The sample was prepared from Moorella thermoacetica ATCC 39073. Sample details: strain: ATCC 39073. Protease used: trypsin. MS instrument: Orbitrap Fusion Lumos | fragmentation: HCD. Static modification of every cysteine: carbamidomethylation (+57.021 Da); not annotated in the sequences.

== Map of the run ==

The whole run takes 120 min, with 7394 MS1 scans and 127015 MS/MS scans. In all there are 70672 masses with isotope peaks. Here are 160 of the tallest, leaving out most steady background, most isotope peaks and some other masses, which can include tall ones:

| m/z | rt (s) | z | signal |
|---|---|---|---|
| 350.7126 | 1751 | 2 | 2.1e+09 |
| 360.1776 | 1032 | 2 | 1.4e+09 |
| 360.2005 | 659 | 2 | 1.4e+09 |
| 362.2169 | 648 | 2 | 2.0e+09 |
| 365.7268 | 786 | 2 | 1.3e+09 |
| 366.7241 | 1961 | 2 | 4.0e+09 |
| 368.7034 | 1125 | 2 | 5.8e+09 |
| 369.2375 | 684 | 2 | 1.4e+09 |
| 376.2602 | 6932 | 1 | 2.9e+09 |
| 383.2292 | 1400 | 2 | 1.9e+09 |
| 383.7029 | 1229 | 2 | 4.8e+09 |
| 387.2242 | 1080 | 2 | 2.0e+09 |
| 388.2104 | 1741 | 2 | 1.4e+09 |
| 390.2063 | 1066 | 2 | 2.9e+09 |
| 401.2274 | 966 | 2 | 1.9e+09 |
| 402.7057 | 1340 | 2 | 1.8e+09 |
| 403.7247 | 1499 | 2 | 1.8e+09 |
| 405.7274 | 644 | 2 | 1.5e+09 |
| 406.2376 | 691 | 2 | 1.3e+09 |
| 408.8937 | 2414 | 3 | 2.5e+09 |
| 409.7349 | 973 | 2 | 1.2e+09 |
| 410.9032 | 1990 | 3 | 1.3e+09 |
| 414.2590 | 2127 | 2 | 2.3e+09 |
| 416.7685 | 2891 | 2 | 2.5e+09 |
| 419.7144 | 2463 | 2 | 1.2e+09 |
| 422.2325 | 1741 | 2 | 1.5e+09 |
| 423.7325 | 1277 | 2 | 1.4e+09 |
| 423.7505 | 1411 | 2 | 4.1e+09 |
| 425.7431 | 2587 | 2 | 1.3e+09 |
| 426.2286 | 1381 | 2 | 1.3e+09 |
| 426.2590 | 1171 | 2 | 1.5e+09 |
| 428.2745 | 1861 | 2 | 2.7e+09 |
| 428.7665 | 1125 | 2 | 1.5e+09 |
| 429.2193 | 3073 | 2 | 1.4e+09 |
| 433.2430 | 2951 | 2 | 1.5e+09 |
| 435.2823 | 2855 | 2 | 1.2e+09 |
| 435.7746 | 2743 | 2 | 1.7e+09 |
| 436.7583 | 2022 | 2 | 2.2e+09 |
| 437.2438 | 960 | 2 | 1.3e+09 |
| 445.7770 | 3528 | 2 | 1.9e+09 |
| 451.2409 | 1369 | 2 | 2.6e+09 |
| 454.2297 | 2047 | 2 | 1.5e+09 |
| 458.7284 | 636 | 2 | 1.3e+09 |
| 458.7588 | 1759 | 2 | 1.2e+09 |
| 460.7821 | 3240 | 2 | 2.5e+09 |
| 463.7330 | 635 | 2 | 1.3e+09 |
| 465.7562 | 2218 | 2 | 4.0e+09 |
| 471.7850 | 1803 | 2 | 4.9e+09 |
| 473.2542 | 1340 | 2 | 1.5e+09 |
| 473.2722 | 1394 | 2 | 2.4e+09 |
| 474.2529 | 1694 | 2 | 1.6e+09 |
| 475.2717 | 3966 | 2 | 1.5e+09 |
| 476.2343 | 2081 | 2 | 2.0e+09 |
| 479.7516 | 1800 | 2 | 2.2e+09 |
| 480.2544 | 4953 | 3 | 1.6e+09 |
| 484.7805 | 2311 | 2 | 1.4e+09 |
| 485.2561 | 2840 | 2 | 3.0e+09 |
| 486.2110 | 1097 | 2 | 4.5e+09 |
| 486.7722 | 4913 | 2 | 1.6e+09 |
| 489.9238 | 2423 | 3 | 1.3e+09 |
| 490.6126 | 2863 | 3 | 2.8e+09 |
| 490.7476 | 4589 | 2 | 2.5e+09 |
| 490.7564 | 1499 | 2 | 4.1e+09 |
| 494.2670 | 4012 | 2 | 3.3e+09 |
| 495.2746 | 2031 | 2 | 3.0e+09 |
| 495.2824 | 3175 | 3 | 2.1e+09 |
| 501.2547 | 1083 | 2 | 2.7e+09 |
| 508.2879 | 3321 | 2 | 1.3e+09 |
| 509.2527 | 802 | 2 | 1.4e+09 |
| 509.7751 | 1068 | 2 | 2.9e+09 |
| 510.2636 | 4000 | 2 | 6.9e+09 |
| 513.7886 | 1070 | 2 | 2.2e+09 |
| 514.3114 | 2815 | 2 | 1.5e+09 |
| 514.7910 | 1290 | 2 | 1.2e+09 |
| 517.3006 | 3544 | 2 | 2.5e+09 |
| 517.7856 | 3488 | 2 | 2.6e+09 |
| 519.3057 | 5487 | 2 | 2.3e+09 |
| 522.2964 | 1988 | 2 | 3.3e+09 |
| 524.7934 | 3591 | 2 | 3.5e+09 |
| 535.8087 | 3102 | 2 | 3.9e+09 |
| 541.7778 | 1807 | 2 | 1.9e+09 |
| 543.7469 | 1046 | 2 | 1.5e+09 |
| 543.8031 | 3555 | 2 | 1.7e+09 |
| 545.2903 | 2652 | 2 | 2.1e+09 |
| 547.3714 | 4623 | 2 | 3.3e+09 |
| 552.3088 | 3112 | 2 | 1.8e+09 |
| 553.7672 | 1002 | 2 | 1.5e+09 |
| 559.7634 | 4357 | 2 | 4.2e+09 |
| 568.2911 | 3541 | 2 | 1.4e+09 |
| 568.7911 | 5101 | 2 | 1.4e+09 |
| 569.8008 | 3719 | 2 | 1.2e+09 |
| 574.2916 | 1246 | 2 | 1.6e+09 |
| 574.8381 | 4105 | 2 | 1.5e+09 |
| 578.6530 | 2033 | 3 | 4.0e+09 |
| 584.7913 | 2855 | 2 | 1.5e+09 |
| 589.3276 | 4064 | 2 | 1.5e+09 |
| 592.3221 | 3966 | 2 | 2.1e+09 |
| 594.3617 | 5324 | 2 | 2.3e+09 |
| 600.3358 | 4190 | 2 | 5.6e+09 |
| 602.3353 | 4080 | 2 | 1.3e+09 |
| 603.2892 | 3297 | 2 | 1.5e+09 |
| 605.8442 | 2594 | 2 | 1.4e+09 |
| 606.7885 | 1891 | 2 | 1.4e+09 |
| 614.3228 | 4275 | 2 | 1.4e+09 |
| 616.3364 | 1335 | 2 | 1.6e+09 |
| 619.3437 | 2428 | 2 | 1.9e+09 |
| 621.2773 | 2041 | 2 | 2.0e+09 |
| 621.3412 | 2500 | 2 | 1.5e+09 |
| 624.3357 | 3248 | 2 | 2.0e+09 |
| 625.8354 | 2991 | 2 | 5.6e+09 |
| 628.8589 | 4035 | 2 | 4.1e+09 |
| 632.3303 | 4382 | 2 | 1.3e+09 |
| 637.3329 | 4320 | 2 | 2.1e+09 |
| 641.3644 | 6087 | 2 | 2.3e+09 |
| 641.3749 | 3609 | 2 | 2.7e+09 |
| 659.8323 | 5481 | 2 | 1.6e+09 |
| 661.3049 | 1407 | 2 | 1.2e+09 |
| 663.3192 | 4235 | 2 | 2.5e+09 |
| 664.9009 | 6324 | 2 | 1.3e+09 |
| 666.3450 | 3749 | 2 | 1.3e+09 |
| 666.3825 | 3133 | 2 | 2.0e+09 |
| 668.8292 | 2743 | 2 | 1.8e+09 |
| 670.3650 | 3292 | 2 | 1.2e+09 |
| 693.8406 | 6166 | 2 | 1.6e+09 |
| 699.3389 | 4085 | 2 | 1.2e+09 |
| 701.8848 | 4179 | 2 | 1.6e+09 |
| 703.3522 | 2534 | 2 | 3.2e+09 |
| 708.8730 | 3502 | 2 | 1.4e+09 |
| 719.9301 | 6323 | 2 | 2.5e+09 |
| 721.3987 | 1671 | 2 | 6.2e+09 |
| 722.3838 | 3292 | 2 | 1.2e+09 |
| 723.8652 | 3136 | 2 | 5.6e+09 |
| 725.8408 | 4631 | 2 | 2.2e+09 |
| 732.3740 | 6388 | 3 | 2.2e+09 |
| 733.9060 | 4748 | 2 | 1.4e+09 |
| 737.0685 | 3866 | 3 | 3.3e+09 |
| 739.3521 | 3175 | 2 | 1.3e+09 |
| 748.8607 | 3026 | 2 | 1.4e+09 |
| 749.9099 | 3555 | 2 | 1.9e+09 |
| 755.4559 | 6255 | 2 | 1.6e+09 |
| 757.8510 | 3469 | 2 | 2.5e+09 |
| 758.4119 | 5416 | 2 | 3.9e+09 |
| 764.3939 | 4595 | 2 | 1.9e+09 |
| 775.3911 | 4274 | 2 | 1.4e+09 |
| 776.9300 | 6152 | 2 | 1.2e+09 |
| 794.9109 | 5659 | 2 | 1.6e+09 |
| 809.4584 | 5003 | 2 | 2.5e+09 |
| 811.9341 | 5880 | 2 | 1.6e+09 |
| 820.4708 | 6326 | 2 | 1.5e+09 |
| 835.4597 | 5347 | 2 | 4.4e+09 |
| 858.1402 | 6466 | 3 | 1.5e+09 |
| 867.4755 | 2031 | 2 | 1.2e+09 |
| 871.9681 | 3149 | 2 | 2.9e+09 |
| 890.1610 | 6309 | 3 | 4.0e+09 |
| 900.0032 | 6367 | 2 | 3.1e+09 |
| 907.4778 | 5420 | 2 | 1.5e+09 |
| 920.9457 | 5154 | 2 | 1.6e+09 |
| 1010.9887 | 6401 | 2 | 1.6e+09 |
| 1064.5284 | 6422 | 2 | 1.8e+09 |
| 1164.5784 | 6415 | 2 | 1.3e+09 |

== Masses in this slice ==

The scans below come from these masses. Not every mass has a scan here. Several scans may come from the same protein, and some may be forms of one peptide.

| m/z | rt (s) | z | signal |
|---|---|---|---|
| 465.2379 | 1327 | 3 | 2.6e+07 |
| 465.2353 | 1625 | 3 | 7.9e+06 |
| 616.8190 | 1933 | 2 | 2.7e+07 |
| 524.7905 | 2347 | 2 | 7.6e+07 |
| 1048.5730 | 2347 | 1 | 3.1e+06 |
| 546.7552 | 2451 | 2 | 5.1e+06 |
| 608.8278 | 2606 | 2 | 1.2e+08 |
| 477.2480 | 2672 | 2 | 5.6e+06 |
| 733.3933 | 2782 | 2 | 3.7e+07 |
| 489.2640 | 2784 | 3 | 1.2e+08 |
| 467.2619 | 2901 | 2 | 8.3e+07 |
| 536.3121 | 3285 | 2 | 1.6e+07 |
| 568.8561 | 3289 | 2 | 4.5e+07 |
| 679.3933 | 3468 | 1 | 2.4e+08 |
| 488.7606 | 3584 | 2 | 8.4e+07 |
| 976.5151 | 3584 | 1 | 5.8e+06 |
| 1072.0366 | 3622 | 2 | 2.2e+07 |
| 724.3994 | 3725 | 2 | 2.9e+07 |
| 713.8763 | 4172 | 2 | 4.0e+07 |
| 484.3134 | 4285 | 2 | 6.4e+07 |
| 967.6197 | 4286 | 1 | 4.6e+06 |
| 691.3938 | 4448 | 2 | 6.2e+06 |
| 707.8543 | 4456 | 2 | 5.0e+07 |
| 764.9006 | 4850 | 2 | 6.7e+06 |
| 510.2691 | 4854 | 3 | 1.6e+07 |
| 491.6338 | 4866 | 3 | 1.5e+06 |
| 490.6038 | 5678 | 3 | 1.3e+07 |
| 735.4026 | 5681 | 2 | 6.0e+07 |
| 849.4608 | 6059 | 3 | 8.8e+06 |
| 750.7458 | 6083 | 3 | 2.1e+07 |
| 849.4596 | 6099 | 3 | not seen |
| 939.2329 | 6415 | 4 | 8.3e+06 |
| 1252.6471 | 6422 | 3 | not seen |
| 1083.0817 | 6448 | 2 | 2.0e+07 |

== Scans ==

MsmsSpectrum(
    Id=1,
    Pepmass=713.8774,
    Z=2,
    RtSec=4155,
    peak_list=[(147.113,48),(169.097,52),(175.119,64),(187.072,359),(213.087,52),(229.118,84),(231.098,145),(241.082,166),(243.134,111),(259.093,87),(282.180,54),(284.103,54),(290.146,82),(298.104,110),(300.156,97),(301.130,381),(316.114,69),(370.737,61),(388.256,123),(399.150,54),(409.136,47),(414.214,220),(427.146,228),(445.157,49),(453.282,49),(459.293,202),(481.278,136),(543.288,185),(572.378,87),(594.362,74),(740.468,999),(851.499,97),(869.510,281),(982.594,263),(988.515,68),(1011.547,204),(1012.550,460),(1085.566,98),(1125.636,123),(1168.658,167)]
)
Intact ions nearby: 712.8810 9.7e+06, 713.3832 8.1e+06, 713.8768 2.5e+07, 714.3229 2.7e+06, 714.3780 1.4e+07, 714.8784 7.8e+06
Fragment matches: 740.468 (y8), 187.072 (int. EG), 869.510 (y9), 982.594 (y10), 427.146 (b4-H2O), 459.293 (y5), 1168.658 (y12), 241.082 (b2-H2O), 231.098 (a2), 481.278 (int. PAIAGA), 388.256 (y4), 243.134 (int. EL), 298.104 (b3-H2O), 851.499 (y9-H2O), 300.156 (int. GEL), 259.093 (b2), 572.378 (y6), 316.114 (b3), 370.737 (y8++), 282.180 (int. PAI), 169.097 (int. PA), 445.157 (b4), 147.113 (y1)
Candidate: EEGELEPAIAGALK, very strong
Source protein: D-alanine--D-alanine ligase (ddl, Q2RJD5)

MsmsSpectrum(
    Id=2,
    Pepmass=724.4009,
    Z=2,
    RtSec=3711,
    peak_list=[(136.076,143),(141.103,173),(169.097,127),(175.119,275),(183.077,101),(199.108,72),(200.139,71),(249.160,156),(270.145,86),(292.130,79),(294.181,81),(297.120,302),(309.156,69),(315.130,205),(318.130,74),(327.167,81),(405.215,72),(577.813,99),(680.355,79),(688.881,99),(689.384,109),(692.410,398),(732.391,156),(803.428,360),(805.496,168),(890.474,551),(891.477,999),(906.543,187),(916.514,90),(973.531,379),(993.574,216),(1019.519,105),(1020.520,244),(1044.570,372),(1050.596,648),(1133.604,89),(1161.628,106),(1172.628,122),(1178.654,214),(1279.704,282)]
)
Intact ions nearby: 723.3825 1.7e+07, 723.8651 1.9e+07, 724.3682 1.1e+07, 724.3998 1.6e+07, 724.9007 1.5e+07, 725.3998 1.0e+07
Fragment matches: 1050.596 (y10), 692.410 (y6), 1279.704 (y12), 175.119 (y1), 993.574 (y9), 1178.654 (y11), 906.543 (y8), 141.103 (a2), 805.496 (y7), 169.097 (b2), 689.384 (y13++ isotope), 1161.628 (y11-NH3), 688.881 (y13++), 270.145 (b3), 327.167 (int. PTQ), 309.156 (int. PTQ-H2O)
Candidate: APTQGSTIGTFIVR, very strong
Source protein: D-alanine--D-alanine ligase (ddl, Q2RJD5)
Another precursor seems to contribute: LYQAGIASVEIER (2+, m/z 724.89): 405.215 (b3), 732.391 (y6), 803.428 (y7), 916.514 (y8), 973.531 (y9), 1044.570 (y10), 1172.628 (y11)

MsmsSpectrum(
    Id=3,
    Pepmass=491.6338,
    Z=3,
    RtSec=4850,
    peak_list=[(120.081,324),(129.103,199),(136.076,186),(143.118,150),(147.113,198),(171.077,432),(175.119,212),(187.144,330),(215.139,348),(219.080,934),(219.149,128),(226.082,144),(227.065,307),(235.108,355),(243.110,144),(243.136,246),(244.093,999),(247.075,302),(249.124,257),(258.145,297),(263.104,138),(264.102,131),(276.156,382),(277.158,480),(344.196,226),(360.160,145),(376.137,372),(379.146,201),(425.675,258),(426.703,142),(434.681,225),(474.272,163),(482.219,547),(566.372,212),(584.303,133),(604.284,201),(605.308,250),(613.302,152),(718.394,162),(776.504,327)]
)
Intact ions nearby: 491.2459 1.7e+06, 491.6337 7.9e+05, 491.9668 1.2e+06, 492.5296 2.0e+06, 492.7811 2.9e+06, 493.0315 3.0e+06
Fragment matches: 776.504 (b7), 566.372 (b5), 243.110 (y2), 584.303 (y5)
Candidate: KPQVLPLIEIVSH, weak
Source protein: D-alanine--D-alanine ligase (ddl, Q2RJD5), if the peptide is right

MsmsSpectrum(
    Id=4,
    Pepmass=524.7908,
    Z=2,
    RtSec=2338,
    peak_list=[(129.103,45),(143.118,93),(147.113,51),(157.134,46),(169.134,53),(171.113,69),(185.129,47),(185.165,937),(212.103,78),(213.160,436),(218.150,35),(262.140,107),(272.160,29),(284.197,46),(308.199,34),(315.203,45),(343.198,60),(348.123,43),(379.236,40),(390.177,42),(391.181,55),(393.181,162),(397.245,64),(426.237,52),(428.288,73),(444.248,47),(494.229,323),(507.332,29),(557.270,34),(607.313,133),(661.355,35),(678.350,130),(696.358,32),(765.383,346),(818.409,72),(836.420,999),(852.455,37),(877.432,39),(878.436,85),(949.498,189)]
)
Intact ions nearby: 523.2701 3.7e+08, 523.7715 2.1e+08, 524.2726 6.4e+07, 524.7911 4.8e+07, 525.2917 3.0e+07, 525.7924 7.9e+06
Fragment matches: 836.420 (y8), 185.165 (a2), 213.160 (b2), 765.383 (y7), 494.229 (y4), 949.498 (y9), 393.181 (y3), 607.313 (y5), 678.350 (y6), 262.140 (y2), 818.409 (y8-H2O), 343.198 (int. LASA), 147.113 (y1), 185.129 (int. LA), 284.197 (b3), 157.134 (int. LA-CO), 129.103 (y1-H2O), 348.123 (int. TMD), 272.160 (int. LAS)
Candidate: VLASAITMDK, very strong
Source protein: D-alanine--D-alanine ligase (ddl, Q2RJD5)

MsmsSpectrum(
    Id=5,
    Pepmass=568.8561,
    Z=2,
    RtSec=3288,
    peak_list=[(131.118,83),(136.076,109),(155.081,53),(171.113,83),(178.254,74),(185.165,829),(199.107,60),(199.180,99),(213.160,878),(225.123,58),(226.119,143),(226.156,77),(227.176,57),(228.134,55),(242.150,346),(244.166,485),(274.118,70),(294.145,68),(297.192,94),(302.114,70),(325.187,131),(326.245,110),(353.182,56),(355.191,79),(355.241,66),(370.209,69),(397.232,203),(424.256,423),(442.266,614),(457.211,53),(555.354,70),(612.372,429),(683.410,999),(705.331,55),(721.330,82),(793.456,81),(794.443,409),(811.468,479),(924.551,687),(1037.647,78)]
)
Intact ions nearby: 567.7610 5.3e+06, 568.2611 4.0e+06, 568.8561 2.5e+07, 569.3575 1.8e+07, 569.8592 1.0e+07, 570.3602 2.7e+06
Fragment matches: 683.410 (y7), 213.160 (b2), 185.165 (a2), 924.551 (y9), 442.266 (y4), 244.166 (y2), 811.468 (y8), 612.372 (y6), 424.256 (y4-H2O), 794.443 (y8-NH3), 242.150 (int. LQ), 397.232 (y8-H2O++), 326.245 (b3), 199.180 (int. LL-CO), 171.113 (int. GI), 793.456 (y8-H2O), 226.156 (y2-H2O), 555.354 (y5), 370.209 (int. LQAG), 199.107 (int. PT), 227.176 (int. LL)
Candidate: VLLQAGIPTPK, very strong
Source protein: D-alanine--D-alanine ligase (ddl, Q2RJD5)

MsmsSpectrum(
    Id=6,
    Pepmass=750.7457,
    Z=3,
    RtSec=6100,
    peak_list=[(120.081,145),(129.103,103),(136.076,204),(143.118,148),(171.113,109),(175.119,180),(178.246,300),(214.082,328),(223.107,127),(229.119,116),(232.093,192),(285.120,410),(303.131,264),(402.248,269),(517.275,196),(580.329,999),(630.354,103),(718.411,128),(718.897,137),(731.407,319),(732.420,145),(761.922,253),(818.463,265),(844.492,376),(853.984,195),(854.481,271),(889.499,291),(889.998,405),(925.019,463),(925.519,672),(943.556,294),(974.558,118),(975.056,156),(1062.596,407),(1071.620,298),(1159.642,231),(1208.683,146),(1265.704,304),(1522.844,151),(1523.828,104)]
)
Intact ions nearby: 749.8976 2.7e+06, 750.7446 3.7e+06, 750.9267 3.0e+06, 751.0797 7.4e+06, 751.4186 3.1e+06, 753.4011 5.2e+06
Fragment matches: 925.519 (y18++ isotope), 925.019 (y18++), 285.120 (b4-H2O), 889.998 (y17++ isotope), 844.492 (y7), 214.082 (b3-H2O), 731.407 (y6), 1265.704 (y11), 1071.620 (y9), 943.556 (y8), 889.499 (y17++), 854.481 (y16++ isotope), 402.248 (y3), 818.463 (y15++), 303.131 (b4), 761.922 (y14++), 517.275 (y4), 853.984 (y16++), 232.093 (b3), 175.119 (y1), 975.056 (y19++ isotope), 1522.844 (y14), 143.118 (int. AV-CO), 1208.683 (y10), 718.411 (y13++), 974.558 (y19++), 229.119 (int. ID), 171.113 (int. AV), 630.354 (y5)
Candidate: SGSAVAAALSGLGHQVITIDLNR, very strong
Source protein: D-alanine--D-alanine ligase (ddl, Q2RJD5)

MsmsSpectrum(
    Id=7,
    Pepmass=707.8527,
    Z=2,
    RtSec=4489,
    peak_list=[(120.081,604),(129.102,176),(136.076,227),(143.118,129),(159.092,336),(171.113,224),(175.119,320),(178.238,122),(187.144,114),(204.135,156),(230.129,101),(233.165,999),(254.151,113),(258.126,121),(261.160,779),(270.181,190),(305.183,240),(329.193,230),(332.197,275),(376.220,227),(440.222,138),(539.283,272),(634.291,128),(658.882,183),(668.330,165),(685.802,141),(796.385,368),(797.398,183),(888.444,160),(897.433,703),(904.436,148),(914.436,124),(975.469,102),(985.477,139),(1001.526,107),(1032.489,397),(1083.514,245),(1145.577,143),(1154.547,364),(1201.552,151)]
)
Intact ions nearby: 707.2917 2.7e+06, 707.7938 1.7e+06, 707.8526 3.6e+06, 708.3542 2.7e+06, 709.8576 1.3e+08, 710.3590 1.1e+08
Fragment matches: 233.165 (a2), 261.160 (b2), 897.433 (y9), 120.081 (F immonium), 796.385 (y8), 1154.547 (y11), 159.092 (W immonium), 332.197 (b3), 539.283 (y5), 1083.514 (y10), 305.183 (y3), 376.220 (y4), 136.076 (Y immonium), 129.102 (y1-H2O), 668.330 (y6), 204.135 (y2), 258.126 (int. AW), 230.129 (int. AW-CO)
Candidate: FLAWTGAEYATGK, very strong
Source protein: D-alanine--D-alanine ligase (ddl, Q2RJD5)

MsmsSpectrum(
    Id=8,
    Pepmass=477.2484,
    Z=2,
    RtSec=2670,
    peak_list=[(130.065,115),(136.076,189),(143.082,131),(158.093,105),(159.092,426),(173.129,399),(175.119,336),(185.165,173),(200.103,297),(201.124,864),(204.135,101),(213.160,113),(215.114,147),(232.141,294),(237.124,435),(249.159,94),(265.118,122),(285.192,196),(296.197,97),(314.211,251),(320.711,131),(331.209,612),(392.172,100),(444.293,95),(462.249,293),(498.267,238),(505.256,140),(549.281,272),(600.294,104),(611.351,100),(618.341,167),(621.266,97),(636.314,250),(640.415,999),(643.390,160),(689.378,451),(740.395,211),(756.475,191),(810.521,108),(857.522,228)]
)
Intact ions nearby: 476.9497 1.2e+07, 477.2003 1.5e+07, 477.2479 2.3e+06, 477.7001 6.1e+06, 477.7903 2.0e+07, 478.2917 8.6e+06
Fragment matches: 689.378 (y6), 237.124 (a2), 175.119 (y1), 136.076 (Y immonium), 618.341 (y5), 505.256 (y4), 265.118 (b2), 158.093 (y1-NH3), 392.172 (y3)
Candidate: TYALLGCR, very strong
Source protein: D-alanine--D-alanine ligase (ddl, Q2RJD5)
Another precursor seems to contribute: AAGLPVVAVR (2+, m/z 476.80): 143.082 (b2), 200.103 (b3), 444.293 (y4), 640.415 (y6), 810.521 (y8)

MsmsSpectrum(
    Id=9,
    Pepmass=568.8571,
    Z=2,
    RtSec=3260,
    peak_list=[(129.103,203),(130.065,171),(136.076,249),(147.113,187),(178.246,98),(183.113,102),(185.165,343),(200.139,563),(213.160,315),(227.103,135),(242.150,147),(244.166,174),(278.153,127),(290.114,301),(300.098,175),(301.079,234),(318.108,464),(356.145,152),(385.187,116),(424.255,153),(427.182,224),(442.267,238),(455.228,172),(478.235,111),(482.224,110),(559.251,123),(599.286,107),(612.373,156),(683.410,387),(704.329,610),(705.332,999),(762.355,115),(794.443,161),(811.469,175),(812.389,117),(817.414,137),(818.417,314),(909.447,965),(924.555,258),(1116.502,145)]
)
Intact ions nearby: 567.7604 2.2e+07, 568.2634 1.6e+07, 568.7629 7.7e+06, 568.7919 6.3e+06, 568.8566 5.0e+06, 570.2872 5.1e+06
Same precursor as scan 5 and at about the same time. Shared peaks include that scan's b2, y2, y4, y6, y7, y8 and y9.
Fragment matches: 683.410 (y7), 185.165 (a2), 213.160 (b2), 924.555 (y9), 442.267 (y4), 129.103 (y1-H2O), 147.113 (y1), 811.469 (y8), 244.166 (y2), 794.443 (y8-NH3), 612.373 (y6), 424.255 (y4-H2O), 242.150 (int. AGI)
Candidate: VLLQAGIPTPK, very strong
Source protein: D-alanine--D-alanine ligase (ddl, Q2RJD5)

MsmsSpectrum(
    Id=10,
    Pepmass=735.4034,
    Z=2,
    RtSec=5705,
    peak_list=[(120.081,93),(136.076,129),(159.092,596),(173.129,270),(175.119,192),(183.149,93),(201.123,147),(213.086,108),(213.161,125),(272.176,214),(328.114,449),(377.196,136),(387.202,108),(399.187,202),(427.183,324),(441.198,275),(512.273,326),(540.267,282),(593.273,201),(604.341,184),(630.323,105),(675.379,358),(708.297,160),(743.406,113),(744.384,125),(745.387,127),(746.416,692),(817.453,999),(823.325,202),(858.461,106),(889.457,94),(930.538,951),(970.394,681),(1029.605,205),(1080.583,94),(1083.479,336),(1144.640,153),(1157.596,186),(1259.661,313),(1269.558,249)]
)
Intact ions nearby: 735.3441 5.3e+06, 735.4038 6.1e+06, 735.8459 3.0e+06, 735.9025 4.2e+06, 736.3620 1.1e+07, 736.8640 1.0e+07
Fragment matches: 817.453 (y9), 930.538 (y10), 746.416 (y8), 328.114 (int. PDD), 675.379 (y7), 512.273 (a5), 427.183 (int. PDDV), 1259.661 (y13), 540.267 (b5), 441.198 (b4), 1029.605 (y11), 175.119 (y1), 604.341 (y6), 1144.640 (y12), 213.161 (int. VL), 213.086 (int. PD), 183.149 (a2)
Candidate: LPDDVLAAATSLAGR, strong
Source protein: D-alanine--D-alanine ligase (ddl, Q2RJD5)
Another precursor seems to contribute: TVWLFDDTDMAR (2+, m/z 735.34): 201.123 (b2), 377.196 (y3), 387.202 (b3), 593.273 (y5), 708.297 (y6), 823.325 (y7), 970.394 (y8), 1083.479 (y9), 1269.558 (y10)

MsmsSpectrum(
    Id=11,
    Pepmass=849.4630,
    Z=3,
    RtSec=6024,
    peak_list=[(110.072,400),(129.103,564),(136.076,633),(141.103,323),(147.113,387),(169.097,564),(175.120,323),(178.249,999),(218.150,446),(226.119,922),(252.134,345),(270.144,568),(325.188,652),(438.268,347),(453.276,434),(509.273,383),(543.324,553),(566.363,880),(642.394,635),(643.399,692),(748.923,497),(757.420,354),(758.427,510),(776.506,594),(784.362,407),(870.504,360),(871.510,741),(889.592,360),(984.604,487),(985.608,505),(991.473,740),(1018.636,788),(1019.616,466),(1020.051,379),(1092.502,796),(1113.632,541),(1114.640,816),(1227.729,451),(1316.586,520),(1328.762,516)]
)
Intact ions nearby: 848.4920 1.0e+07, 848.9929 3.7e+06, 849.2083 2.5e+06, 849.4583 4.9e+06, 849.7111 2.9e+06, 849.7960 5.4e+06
Fragment matches: 566.363 (b5), 1092.502 (y9), 1018.636 (b9), 871.510 (b16-H2O++), 325.188 (int. PQV), 136.076 (Y immonium), 776.506 (b7), 129.103 (y1-H2O), 169.097 (b3-NH3++), 1316.586 (y11), 218.150 (y2), 453.276 (b4), 110.072 (H immonium), 147.113 (y1), 509.273 (y4), 889.592 (b8)
Candidate: KPQVLPLIEIVSHTGFYDYQAK, strong
Source protein: D-alanine--D-alanine ligase (ddl, Q2RJD5)
Another precursor seems to contribute: VTPATLEIIDVPGLTR (2+, m/z 847.99): 175.120 (y1), 543.324 (y5), 642.394 (y6), 757.420 (y7), 870.504 (y8)

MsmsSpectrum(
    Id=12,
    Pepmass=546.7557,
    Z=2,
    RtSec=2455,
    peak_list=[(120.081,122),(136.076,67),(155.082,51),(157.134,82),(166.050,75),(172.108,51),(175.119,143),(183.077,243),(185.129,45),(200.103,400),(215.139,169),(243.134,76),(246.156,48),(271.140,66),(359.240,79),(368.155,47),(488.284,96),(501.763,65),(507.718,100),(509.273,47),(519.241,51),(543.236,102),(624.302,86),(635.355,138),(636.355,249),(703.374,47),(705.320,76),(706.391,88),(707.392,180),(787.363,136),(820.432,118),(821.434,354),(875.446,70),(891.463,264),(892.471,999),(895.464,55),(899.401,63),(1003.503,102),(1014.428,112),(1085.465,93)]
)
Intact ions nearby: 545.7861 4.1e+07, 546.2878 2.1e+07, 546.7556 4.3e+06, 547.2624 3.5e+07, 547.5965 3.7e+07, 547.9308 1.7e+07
Fragment matches: 787.363 (y6), 120.081 (F immonium), 624.302 (y5), 136.076 (Y immonium), 509.273 (y4)
Candidate: TGFYDYQAK, moderate
Source protein: D-alanine--D-alanine ligase (ddl, Q2RJD5), if the peptide is right

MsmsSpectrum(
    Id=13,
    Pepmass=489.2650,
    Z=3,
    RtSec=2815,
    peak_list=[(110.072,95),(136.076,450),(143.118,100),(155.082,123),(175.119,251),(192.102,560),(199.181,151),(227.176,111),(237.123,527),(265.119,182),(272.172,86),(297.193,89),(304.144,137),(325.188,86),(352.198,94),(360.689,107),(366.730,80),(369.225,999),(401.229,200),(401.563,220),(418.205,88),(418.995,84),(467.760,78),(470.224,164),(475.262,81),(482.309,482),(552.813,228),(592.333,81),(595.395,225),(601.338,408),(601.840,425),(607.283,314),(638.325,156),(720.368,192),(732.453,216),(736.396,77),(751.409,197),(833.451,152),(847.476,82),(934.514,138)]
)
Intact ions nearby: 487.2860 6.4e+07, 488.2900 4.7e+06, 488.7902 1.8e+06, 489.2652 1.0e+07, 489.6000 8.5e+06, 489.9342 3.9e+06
Fragment matches: 369.225 (y3), 237.123 (a2), 482.309 (y4), 136.076 (Y immonium), 601.840 (y11++ isotope), 601.338 (y11++), 607.283 (int. PGLSDH), 175.119 (y1), 552.813 (y10++), 595.395 (y5), 401.563 (y11+++ isotope), 732.453 (y6), 401.229 (y11+++), 265.119 (b2), 470.224 (int. PGLSD), 199.181 (int. II-CO), 934.514 (y8), 155.082 (int. PG), 227.176 (int. II), 110.072 (H immonium), 352.198 (y3-NH3), 272.172 (y2), 847.476 (y7), 592.333 (y11-H2O++), 366.730 (y6++), 467.760 (y8++)
Candidate: YTPGLSDHIIPPR, very strong
Source protein: D-alanine--D-alanine ligase (ddl, Q2RJD5)

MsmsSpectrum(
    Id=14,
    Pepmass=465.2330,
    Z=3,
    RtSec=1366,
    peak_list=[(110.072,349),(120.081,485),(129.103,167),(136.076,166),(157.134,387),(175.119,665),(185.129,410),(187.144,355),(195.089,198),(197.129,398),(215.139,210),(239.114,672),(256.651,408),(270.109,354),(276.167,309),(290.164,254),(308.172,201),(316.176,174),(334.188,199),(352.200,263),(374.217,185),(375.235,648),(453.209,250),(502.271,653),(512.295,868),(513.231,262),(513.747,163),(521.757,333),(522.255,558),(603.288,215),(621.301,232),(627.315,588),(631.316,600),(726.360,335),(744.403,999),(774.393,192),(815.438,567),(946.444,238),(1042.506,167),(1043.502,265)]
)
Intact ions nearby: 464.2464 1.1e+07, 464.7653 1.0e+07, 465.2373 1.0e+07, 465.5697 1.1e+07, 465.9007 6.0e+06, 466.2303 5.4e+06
Fragment matches: 512.295 (y4), 239.114 (b2), 175.119 (y1), 375.235 (y3), 120.081 (F immonium), 256.651 (y4++), 270.109 (int. PGD), 110.072 (H immonium), 521.757 (y9++), 276.167 (y2), 352.200 (b3), 621.301 (b6), 603.288 (b6-H2O), 334.188 (b3-H2O), 1042.506 (y9)
Candidate: HTIPGDFNHVTR, strong
Source protein: PfkB (Moth_0419, Q2RLD9)

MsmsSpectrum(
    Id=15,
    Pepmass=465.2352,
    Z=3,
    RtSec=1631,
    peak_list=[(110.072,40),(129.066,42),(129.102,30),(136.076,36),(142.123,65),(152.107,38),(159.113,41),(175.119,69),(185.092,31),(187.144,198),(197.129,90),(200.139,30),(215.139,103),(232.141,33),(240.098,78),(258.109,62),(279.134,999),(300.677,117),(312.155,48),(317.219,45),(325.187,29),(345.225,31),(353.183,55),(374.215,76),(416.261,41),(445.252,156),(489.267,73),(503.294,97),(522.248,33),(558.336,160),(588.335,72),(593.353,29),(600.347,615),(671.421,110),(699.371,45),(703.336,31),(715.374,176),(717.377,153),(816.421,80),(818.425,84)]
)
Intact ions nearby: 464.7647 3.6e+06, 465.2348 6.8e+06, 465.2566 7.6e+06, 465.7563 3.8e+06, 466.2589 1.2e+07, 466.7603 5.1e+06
Fragment matches: 175.119 (y1), 110.072 (H immonium)
Candidate: HTIPGDFNHVTR, weak
Source protein: PfkB (Moth_0419, Q2RLD9), if the peptide is right
Another precursor seems to contribute: LTDPSAIGR (2+, m/z 465.26): 215.139 (b2), 232.141 (y2), 345.225 (y3), 416.261 (y4), 503.294 (y5), 600.347 (y6), 715.374 (y7), 816.421 (y8)

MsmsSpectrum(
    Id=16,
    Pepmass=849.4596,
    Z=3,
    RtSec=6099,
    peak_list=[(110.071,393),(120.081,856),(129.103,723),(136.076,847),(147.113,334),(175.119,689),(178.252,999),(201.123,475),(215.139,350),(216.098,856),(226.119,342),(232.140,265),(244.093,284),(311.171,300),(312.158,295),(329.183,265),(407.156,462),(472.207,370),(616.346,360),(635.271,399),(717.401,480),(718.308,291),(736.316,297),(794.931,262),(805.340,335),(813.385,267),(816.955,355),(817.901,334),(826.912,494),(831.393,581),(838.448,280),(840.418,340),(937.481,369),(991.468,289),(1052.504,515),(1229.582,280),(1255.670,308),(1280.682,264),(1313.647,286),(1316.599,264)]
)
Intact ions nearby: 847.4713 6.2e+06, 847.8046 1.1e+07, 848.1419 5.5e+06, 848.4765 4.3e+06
Fragment matches: 120.081 (F immonium), 136.076 (Y immonium), 129.103 (y1-H2O), 201.123 (y2-NH3), 407.156 (int. DYQ), 110.071 (H immonium), 147.113 (y1), 991.468 (y8), 1229.582 (y10), 329.183 (y3-NH3), 1316.599 (y11)
Candidate: KPQVLPLIEIVSHTGFYDYQAK, weak
Source protein: D-alanine--D-alanine ligase (ddl, Q2RJD5), if the peptide is right

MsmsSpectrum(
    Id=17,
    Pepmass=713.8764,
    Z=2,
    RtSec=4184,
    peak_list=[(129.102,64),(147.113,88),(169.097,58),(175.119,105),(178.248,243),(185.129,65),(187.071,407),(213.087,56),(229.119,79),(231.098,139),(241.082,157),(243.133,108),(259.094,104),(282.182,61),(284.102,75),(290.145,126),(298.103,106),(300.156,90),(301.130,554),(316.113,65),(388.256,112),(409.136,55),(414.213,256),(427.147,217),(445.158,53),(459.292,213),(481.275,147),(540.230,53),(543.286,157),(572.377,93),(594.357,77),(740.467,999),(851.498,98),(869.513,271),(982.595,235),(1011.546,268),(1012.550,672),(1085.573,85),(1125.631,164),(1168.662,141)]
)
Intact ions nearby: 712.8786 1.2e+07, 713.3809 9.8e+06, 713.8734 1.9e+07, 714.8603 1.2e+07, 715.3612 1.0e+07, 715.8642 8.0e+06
The same precursor as scan 1 and at about the same time. Recurring here: that scan's y1, y4, y5, y6, y8, y9, y10 and y12.
Fragment matches: 740.467 (y8), 187.071 (int. EG), 869.513 (y9), 982.595 (y10), 427.147 (b4-H2O), 459.292 (y5), 241.082 (b2-H2O), 481.275 (int. PAIAGA), 1168.662 (y12), 231.098 (a2), 388.256 (y4), 243.133 (int. EL), 298.103 (b3-H2O), 259.094 (b2), 851.498 (y9-H2O), 572.377 (y6), 300.156 (int. GEL), 147.113 (y1), 185.129 (int. AI), 316.113 (b3), 129.102 (y1-H2O), 282.182 (int. PAI), 169.097 (int. PA), 540.230 (b5-H2O), 445.158 (b4)
Candidate: EEGELEPAIAGALK, very strong
Source protein: D-alanine--D-alanine ligase (ddl, Q2RJD5)

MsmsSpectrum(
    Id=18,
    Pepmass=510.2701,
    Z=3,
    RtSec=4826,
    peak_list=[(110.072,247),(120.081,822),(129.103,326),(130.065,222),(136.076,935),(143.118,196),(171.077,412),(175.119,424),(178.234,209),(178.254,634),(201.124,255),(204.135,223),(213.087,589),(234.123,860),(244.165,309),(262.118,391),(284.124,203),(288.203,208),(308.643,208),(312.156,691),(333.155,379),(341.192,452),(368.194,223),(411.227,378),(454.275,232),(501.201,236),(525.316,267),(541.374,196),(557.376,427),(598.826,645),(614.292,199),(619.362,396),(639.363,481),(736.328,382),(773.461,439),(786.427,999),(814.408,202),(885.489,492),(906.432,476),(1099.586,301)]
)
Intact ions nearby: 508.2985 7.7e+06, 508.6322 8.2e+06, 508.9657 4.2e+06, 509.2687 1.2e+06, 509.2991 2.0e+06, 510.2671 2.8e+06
Fragment matches: 786.427 (y7), 234.123 (a2), 120.081 (F immonium), 312.156 (int. PDV), 598.826 (y11++), 213.087 (int. PD), 885.489 (y8), 639.363 (y6), 341.192 (y3), 262.118 (b2), 333.155 (b3), 411.227 (int. PDVV), 129.103 (y1-H2O), 1099.586 (y10), 525.316 (y5), 110.072 (H immonium), 454.275 (y4), 204.135 (y2), 284.124 (int. APD)
Candidate: NFAPDVVFNALHGK, very strong
Source protein: D-alanine--D-alanine ligase (ddl, Q2RJD5)

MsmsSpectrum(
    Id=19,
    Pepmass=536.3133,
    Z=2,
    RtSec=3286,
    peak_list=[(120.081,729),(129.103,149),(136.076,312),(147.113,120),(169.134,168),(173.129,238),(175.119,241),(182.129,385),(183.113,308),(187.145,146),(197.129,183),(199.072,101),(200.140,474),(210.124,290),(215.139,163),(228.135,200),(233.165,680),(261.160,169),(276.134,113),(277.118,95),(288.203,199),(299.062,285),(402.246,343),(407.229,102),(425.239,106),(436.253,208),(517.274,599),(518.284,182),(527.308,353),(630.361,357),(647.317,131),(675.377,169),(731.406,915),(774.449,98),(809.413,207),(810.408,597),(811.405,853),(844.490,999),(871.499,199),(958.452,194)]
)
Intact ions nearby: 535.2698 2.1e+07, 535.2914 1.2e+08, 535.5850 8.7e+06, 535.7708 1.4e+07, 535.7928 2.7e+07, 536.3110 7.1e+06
Against scan 6, this peptide measures about 1178.60 Da lighter. The peaks in common include scan 6's y1, y3, y4, y5, y6 and y7.
Fragment matches: 844.490 (y7), 731.406 (y6), 517.274 (y4), 200.140 (a2), 630.361 (y5), 527.308 (p-H2O++), 402.246 (y3), 210.124 (b2-H2O), 175.119 (y1), 228.135 (b2), 425.239 (b4-NH3)
Candidate: QVITIDLNR, very strong
Source protein: D-alanine--D-alanine ligase (ddl, Q2RJD5)

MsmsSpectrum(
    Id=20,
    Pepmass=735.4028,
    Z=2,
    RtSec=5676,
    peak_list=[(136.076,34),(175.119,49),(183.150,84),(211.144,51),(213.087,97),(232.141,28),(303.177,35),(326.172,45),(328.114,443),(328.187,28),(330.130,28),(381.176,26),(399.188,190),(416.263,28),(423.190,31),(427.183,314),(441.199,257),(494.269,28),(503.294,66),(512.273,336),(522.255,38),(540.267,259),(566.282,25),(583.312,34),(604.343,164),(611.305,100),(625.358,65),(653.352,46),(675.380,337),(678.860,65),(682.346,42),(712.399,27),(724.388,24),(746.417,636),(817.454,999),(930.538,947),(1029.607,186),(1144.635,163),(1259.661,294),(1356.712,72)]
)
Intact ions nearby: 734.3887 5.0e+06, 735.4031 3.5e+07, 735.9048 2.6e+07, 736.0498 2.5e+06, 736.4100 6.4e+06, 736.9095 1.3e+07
Same precursor as scan 10 and at about the same time. Recurring here: that scan's y6, y7, y8, y9, y10, y11, y12 and y13.
Fragment matches: 817.454 (y9), 930.538 (y10), 746.417 (y8), 328.114 (int. PDD), 675.380 (y7), 512.273 (a5), 427.183 (int. PDDV), 1259.661 (y13), 540.267 (b5), 441.199 (b4), 1029.607 (y11), 604.343 (y6), 1144.635 (y12), 611.305 (int. PDDVLA), 213.087 (int. PD), 183.150 (a2), 1356.712 (y14), 503.294 (y5), 625.358 (a6), 678.860 (y14++), 211.144 (b2), 175.119 (y1), 653.352 (b6), 326.172 (b3), 522.255 (b5-H2O), 303.177 (y3), 423.190 (b4-H2O), 232.141 (y2), 330.130 (int. DDV), 416.263 (y4), 328.187 (int. DVL), 724.388 (b7)
Candidate: LPDDVLAAATSLAGR, very strong
Source protein: D-alanine--D-alanine ligase (ddl, Q2RJD5)

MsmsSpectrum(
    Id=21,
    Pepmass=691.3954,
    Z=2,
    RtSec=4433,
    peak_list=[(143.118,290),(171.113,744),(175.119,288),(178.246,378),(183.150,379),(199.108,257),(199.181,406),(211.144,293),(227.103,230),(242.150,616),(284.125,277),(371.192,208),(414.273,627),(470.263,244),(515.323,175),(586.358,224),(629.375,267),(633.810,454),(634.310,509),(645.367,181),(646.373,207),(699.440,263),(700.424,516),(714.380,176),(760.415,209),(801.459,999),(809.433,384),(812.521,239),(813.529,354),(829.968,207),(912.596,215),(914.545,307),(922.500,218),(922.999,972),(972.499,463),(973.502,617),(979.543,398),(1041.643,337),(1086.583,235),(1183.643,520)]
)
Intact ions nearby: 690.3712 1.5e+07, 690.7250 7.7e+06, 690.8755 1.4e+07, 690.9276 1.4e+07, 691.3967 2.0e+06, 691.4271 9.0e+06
Fragment matches: 801.459 (y8), 242.150 (b3), 914.545 (y9), 175.119 (y1), 629.375 (y6)
Candidate: LAGPEITAAVLGNR, strong
Source protein: D-alanine--D-alanine ligase (ddl, Q2RJD5)

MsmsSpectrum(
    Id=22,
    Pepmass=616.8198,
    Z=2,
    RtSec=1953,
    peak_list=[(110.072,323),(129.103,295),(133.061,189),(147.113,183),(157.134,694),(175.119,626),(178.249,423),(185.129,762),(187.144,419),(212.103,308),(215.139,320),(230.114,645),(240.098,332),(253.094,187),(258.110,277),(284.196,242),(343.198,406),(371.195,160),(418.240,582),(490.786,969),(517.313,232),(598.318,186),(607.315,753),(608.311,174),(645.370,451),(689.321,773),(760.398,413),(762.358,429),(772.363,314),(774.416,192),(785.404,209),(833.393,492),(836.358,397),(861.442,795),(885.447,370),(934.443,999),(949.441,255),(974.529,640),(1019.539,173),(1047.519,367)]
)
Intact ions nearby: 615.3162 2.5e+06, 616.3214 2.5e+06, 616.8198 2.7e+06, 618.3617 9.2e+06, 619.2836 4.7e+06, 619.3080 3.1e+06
Fragment matches: 689.321 (y7), 185.129 (b2), 157.134 (a2), 175.119 (y1), 836.358 (y8), 885.447 (y9-CH4SO), 772.363 (y8-CH4SO), 212.103 (int. GGP), 949.441 (y9), 284.196 (b3), 608.311 (p-NH3++)
Candidate: IAVLM(ox)GGPSSER, strong
Source protein: D-alanine--D-alanine ligase (ddl, Q2RJD5)
Another precursor seems to contribute: QELTDQVGSVR (2+, m/z 616.31): 258.110 (b2), 371.195 (b3), 418.240 (y4), 517.313 (y5), 645.370 (y6), 760.398 (y7), 861.442 (y8), 974.529 (y9)

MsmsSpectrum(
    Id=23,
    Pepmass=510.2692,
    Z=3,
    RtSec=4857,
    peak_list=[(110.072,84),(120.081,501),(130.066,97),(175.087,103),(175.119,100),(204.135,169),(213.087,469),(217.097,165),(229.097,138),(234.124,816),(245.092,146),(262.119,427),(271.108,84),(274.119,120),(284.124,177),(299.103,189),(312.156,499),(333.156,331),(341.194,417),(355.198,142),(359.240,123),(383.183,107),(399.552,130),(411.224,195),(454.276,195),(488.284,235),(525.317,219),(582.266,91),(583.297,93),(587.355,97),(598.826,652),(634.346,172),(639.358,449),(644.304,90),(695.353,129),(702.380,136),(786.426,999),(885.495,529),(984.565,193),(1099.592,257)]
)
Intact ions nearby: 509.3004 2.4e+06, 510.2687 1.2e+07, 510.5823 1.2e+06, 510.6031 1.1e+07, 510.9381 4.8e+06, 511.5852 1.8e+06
The same precursor as scan 18. The peaks in common include that scan's y3, y4, y5, y6, y7, y8, y10 and y11++.
Fragment matches: 786.426 (y7), 234.124 (a2), 598.826 (y11++), 885.495 (y8), 120.081 (F immonium), 312.156 (int. PDV), 213.087 (int. PD), 639.358 (y6), 262.119 (b2), 341.194 (y3), 333.156 (b3), 1099.592 (y10), 525.317 (y5), 411.224 (int. PDVV), 454.276 (y4), 984.565 (y9), 284.124 (int. APD), 634.346 (y12++), 204.135 (y2), 245.092 (b2-NH3), 399.552 (y11+++), 644.304 (b6), 110.072 (H immonium)
Candidate: NFAPDVVFNALHGK, very strong
Source protein: D-alanine--D-alanine ligase (ddl, Q2RJD5)

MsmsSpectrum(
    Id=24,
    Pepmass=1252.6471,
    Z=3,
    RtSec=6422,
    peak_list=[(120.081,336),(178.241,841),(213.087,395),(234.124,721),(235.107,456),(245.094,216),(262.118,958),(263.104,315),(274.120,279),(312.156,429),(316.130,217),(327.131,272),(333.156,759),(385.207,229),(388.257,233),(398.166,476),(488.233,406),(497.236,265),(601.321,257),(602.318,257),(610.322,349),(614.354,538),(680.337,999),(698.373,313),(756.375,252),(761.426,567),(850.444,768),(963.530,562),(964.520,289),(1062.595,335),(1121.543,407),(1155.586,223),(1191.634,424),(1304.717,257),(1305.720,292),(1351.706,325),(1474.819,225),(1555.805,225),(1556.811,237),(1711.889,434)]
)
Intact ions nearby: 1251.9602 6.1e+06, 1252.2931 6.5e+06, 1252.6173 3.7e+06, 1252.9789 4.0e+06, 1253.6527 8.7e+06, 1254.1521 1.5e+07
Fragment matches: 680.337 (y6), 262.118 (b2), 850.444 (y8), 333.156 (b3), 234.124 (a2), 963.530 (y9), 312.156 (int. PDV), 1191.634 (y11), 213.087 (int. PD), 120.081 (F immonium), 1062.595 (y10), 1305.720 (y12 isotope), 1304.717 (y12), 1555.805 (y30++), 1474.819 (y14), 316.130 (b3-NH3), 245.094 (b2-NH3)
Candidate: NFAPDVVFNALHGKPGEDGSVQGLLEVLGLPYTGSR as its M+2 isotope, weak / NFAPDVVFN(deam)ALHGKPGEDGSVQGLLEVLGLPYTGSR as its M+1 isotope, weak
Source protein: D-alanine--D-alanine ligase (ddl, Q2RJD5)

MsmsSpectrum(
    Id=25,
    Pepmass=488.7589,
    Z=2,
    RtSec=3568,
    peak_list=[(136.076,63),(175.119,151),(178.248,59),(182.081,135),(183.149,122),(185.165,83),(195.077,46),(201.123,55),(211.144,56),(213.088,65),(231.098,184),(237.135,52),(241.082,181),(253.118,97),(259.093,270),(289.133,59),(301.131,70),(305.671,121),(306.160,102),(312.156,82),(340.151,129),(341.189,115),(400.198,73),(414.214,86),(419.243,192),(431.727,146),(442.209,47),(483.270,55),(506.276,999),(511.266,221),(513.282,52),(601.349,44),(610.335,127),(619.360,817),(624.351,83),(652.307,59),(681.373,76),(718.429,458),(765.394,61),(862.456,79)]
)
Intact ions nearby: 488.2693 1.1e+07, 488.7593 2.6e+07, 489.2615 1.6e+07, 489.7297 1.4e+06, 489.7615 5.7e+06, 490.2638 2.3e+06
Fragment matches: 506.276 (y4), 619.360 (y5), 718.429 (y6), 259.093 (b2), 419.243 (y3), 231.098 (a2), 241.082 (b2-H2O), 175.119 (y1), 340.151 (b3-H2O), 306.160 (y2), 289.133 (y2-NH3), 201.123 (int. LS), 601.349 (y5-H2O)
Candidate: EEVLSLMR, very strong
Source protein: PfkB (Moth_0419, Q2RLD9)

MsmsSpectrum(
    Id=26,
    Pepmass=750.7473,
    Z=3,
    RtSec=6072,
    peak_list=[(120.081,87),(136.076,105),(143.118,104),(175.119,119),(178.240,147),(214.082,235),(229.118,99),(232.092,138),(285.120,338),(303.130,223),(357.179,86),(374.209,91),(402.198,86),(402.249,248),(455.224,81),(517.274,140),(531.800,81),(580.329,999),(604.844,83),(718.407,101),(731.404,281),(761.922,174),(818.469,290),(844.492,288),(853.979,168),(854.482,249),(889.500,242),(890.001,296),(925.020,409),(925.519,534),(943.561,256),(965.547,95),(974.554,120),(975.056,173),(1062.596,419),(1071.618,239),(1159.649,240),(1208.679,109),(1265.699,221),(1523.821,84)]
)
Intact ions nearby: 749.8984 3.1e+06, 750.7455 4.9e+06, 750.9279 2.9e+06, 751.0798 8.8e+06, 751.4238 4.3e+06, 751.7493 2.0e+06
The same precursor as scan 6 and at about the same time. Shared peaks include that scan's y11, y13++, y14++, y15++, y16++, y17++, y18++ and y19++.
Fragment matches: 925.519 (y18++ isotope), 925.020 (y18++), 285.120 (b4-H2O), 890.001 (y17++ isotope), 818.469 (y15++), 844.492 (y7), 731.404 (y6), 943.561 (y8), 854.482 (y16++ isotope), 402.249 (y3), 889.500 (y17++), 1071.618 (y9), 214.082 (b3-H2O), 303.130 (b4), 1265.699 (y11), 761.922 (y14++), 975.056 (y19++ isotope), 853.979 (y16++), 517.274 (y4), 232.092 (b3), 974.554 (y19++), 175.119 (y1), 1208.679 (y10), 718.407 (y13++), 229.118 (int. ID), 965.547 (y19-H2O++), 402.198 (b5), 604.844 (y10++), 455.224 (b6-H2O)
Candidate: SGSAVAAALSGLGHQVITIDLNR, very strong
Source protein: D-alanine--D-alanine ligase (ddl, Q2RJD5)

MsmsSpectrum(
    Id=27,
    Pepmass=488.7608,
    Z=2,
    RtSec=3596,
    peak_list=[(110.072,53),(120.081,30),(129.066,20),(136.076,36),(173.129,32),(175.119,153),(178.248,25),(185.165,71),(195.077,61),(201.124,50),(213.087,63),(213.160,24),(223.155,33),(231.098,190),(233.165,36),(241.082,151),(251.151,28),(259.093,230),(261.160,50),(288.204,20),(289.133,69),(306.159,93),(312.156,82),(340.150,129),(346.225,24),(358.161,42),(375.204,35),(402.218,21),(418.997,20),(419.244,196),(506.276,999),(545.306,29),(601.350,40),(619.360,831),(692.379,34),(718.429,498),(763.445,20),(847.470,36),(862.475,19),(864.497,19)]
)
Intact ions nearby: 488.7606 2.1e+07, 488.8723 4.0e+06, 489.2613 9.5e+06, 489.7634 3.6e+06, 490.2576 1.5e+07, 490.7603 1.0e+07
The same precursor as scan 25 and at about the same time. Shared peaks include that scan's b2, y1, y2, y3, y4, y5 and y6.
Fragment matches: 506.276 (y4), 619.360 (y5), 718.429 (y6), 259.093 (b2), 419.244 (y3), 231.098 (a2), 175.119 (y1), 241.082 (b2-H2O), 340.150 (b3-H2O), 306.159 (y2), 185.165 (int. VL-CO), 289.133 (y2-NH3), 201.124 (int. LS), 358.161 (b3), 601.350 (y5-H2O), 847.470 (y7), 173.129 (int. LS-CO), 213.160 (int. VL), 402.218 (y3-NH3)
Candidate: EEVLSLMR, very strong
Source protein: PfkB (Moth_0419, Q2RLD9)

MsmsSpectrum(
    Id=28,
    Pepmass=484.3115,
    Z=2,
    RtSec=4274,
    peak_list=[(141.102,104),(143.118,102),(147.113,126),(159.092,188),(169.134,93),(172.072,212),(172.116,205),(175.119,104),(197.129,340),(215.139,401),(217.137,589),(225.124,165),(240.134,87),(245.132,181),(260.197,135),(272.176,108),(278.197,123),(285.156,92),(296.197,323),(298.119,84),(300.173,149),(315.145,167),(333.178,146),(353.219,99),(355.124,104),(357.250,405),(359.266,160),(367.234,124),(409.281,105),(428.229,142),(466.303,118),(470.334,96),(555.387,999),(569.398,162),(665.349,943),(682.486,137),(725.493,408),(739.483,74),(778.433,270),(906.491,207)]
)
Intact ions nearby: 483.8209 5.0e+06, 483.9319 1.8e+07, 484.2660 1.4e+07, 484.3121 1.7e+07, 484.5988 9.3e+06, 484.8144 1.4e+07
Fragment matches: 555.387 (y5), 725.493 (y7), 215.139 (a2), 296.197 (int. PVV), 225.124 (b2-H2O), 359.266 (y3), 260.197 (y2), 147.113 (y1), 367.234 (int. GLPV), 278.197 (y5++), 409.281 (int. LPVV)
Candidate: ELGLPVVIK, very strong
Source protein: D-alanine--D-alanine ligase (ddl, Q2RJD5)
Another precursor seems to contribute: GNLLVIPIK (2+, m/z 483.82): 172.072 (b2), 285.156 (b3), 357.250 (y3), 470.334 (y4), 682.486 (y6)

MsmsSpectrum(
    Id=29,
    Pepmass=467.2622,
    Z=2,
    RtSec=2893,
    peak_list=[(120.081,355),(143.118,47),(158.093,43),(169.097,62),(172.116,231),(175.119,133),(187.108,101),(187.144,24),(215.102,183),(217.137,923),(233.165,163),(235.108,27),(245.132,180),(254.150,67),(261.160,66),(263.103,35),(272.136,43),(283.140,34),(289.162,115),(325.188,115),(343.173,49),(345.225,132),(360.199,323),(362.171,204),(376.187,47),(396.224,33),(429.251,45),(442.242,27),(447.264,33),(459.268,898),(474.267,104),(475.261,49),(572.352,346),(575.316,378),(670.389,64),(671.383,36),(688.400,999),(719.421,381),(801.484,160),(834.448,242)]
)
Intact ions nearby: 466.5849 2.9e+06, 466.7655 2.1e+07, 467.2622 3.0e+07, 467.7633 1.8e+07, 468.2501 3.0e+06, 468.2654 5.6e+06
Fragment matches: 459.268 (y5), 719.421 (y7), 120.081 (F immonium), 572.352 (y6), 360.199 (y4), 834.448 (y8), 362.171 (b3), 215.102 (b2), 233.165 (int. FI-CO), 175.119 (y1), 289.162 (y3), 187.108 (a2), 261.160 (int. FI), 475.261 (b4), 343.173 (y4-NH3), 376.187 (int. DFI), 158.093 (y1-NH3), 272.136 (y3-NH3), 263.103 (int. DF), 447.264 (a4), 235.108 (int. DF-CO), 442.242 (y5-NH3)
Candidate: VDFIVAGGR, very strong
Source protein: D-alanine--D-alanine ligase (ddl, Q2RJD5)
Another precursor seems to contribute: MILTEGIR (2+, m/z 466.77): 245.132 (b2), 345.225 (y3), 474.267 (y4), 575.316 (y5), 688.400 (y6), 801.484 (y7)

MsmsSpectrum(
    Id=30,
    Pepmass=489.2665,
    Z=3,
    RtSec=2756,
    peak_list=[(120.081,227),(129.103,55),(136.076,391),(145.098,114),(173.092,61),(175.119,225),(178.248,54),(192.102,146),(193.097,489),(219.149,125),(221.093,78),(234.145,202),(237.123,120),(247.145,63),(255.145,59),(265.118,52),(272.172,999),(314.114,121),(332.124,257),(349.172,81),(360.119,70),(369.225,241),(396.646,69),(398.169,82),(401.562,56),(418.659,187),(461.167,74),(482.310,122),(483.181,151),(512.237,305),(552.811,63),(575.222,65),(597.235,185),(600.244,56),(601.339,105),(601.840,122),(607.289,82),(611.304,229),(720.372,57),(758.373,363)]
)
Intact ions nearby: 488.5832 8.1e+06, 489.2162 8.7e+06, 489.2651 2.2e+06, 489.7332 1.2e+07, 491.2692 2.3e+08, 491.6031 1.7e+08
The same precursor as scan 13. Recurring here: that scan's b2, y1, y2, y3, y4, y10++ and y11++.
Fragment matches: 272.172 (y2), 136.076 (Y immonium), 369.225 (y3), 175.119 (y1), 482.310 (y4), 601.840 (y11++ isotope), 237.123 (a2), 601.339 (y11++), 552.811 (y10++), 255.145 (y2-NH3), 265.118 (b2)
Candidate: YTPGLSDHIIPPR, very strong
Source protein: D-alanine--D-alanine ligase (ddl, Q2RJD5)

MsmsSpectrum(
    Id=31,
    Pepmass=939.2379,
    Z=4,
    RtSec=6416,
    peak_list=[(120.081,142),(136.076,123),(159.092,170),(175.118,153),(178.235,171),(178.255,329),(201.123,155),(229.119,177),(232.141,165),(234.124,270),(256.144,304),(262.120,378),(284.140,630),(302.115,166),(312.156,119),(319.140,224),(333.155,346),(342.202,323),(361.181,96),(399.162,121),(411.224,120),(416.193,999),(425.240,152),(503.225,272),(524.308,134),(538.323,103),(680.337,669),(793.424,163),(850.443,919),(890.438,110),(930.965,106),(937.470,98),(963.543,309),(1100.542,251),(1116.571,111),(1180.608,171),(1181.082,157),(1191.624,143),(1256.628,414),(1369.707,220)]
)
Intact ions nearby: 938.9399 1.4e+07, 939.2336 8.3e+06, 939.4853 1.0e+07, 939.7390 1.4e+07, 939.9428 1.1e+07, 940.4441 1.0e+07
Fragment matches: 850.443 (y8), 680.337 (y6), 262.120 (b2), 333.155 (b3), 342.202 (int. LEV), 963.543 (y9), 234.124 (a2), 793.424 (y7), 175.118 (y1), 1191.624 (y11), 120.081 (F immonium), 136.076 (Y immonium), 411.224 (int. PDVV), 312.156 (int. PDV), 890.438 (b8)
Candidate: NFAPDVVFNALHGKPGEDGSVQGLLEVLGLPYTGSR, strong
Source protein: D-alanine--D-alanine ligase (ddl, Q2RJD5)

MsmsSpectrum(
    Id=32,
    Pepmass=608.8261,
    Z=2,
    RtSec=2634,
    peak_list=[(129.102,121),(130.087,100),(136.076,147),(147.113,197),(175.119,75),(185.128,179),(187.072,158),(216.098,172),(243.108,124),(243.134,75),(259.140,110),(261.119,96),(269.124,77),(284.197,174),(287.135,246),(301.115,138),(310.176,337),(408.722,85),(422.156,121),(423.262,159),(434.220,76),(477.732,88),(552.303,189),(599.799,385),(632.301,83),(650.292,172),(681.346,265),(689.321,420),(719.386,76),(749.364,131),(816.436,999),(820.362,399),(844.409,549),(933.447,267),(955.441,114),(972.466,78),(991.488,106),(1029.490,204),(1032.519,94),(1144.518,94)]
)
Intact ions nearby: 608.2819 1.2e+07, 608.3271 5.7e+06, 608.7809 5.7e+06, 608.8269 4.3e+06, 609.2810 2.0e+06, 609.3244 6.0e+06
Compared with scan 22, this peptide measures about 15.99 Da lighter. Recurring here: scan 22's b2, b3, y1 and y7. Moved by the same mass: that scan's y8 to 820.362, y9 to 933.447.
Fragment matches: 689.321 (y7), 820.362 (y8), 933.447 (y9), 287.135 (y2-NH3), 185.128 (b2), 284.197 (b3), 1032.519 (y10), 632.301 (y6), 175.119 (y1)
Candidate: IAVLMGGPSSER, strong
Source protein: D-alanine--D-alanine ligase (ddl, Q2RJD5)
Another precursor seems to contribute: QPLEVTDMAGR (2+, m/z 608.80): 434.220 (y4), 650.292 (y6), 749.364 (y7), 991.488 (y9)

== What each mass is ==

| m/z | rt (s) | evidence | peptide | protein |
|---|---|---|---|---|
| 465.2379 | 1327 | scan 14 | HTIPGDFNHVTR | PfkB (Q2RLD9) |
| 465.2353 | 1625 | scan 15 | HTIPGDFNHVTR (uncertain) | PfkB (Q2RLD9), if the peptide is right |
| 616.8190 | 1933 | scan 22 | IAVLM(ox)GGPSSER | ddl |
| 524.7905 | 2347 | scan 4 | VLASAITMDK | ddl |
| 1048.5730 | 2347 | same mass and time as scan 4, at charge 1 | VLASAITMDK | ddl |
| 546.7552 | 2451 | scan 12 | TGFYDYQAK (uncertain) | ddl, if the peptide is right |
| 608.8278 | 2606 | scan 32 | IAVLMGGPSSER | ddl |
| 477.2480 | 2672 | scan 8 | TYALLGCR | ddl |
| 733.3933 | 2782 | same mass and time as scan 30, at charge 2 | YTPGLSDHIIPPR | ddl |
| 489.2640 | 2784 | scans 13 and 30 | YTPGLSDHIIPPR | ddl |
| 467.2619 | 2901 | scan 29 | VDFIVAGGR | ddl |
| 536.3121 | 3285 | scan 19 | QVITIDLNR | ddl |
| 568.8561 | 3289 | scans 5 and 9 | VLLQAGIPTPK | ddl |
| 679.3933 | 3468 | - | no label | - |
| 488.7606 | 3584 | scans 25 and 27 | EEVLSLMR | PfkB (Q2RLD9) |
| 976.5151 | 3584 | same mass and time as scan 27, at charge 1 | EEVLSLMR | PfkB (Q2RLD9) |
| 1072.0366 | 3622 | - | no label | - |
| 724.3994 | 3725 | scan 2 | APTQGSTIGTFIVR | ddl |
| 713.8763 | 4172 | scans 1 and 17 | EEGELEPAIAGALK | ddl |
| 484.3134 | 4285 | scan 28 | ELGLPVVIK | ddl |
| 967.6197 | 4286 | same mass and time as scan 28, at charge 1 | ELGLPVVIK | ddl |
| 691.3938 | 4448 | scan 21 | LAGPEITAAVLGNR | ddl |
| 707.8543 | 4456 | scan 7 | FLAWTGAEYATGK | ddl |
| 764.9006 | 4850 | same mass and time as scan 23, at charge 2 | NFAPDVVFNALHGK | ddl |
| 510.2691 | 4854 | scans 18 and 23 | NFAPDVVFNALHGK | ddl |
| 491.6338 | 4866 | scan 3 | KPQVLPLIEIVSH (uncertain) | ddl, if the peptide is right |
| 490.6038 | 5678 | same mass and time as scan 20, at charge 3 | LPDDVLAAATSLAGR | ddl |
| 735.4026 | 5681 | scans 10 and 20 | LPDDVLAAATSLAGR | ddl |
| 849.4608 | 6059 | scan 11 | KPQVLPLIEIVSHTGFYDYQAK | ddl |
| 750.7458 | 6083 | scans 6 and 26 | SGSAVAAALSGLGHQVITIDLNR | ddl |
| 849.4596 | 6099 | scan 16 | KPQVLPLIEIVSHTGFYDYQAK (uncertain) | ddl, if the peptide is right |
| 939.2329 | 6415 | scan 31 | NFAPDVVFNALHGKPGEDGSVQGLLEVLGLPYTGSR | ddl |
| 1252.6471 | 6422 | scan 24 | NFAPDVVFNALHGKPGEDGSVQGLLEVLGLPYTGSR as its M+2 isotope (uncertain) | ddl |
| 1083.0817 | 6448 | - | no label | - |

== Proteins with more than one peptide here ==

- Scans 1, 2, 4, 5, 6, 7, 8, 9, 10, 11, 13, 17, 18, 19, 20, 21, 22, 23, 24, 26, 28, 29, 30, 31 and 32: 17 peptides of D-alanine--D-alanine ligase (ddl, Q2RJD5). These scans cover residues 3-14, 20-42, 50-95, 101-124, 134-170, 181-252 and 257-265 of its 309 residues. Scans 3, 12 and 16 may belong here too.
- Scans 14, 25 and 27: 2 peptides of PfkB (Moth_0419, Q2RLD9). These scans cover residues 312-331 of its 340 residues. Scan 15 may belong here too.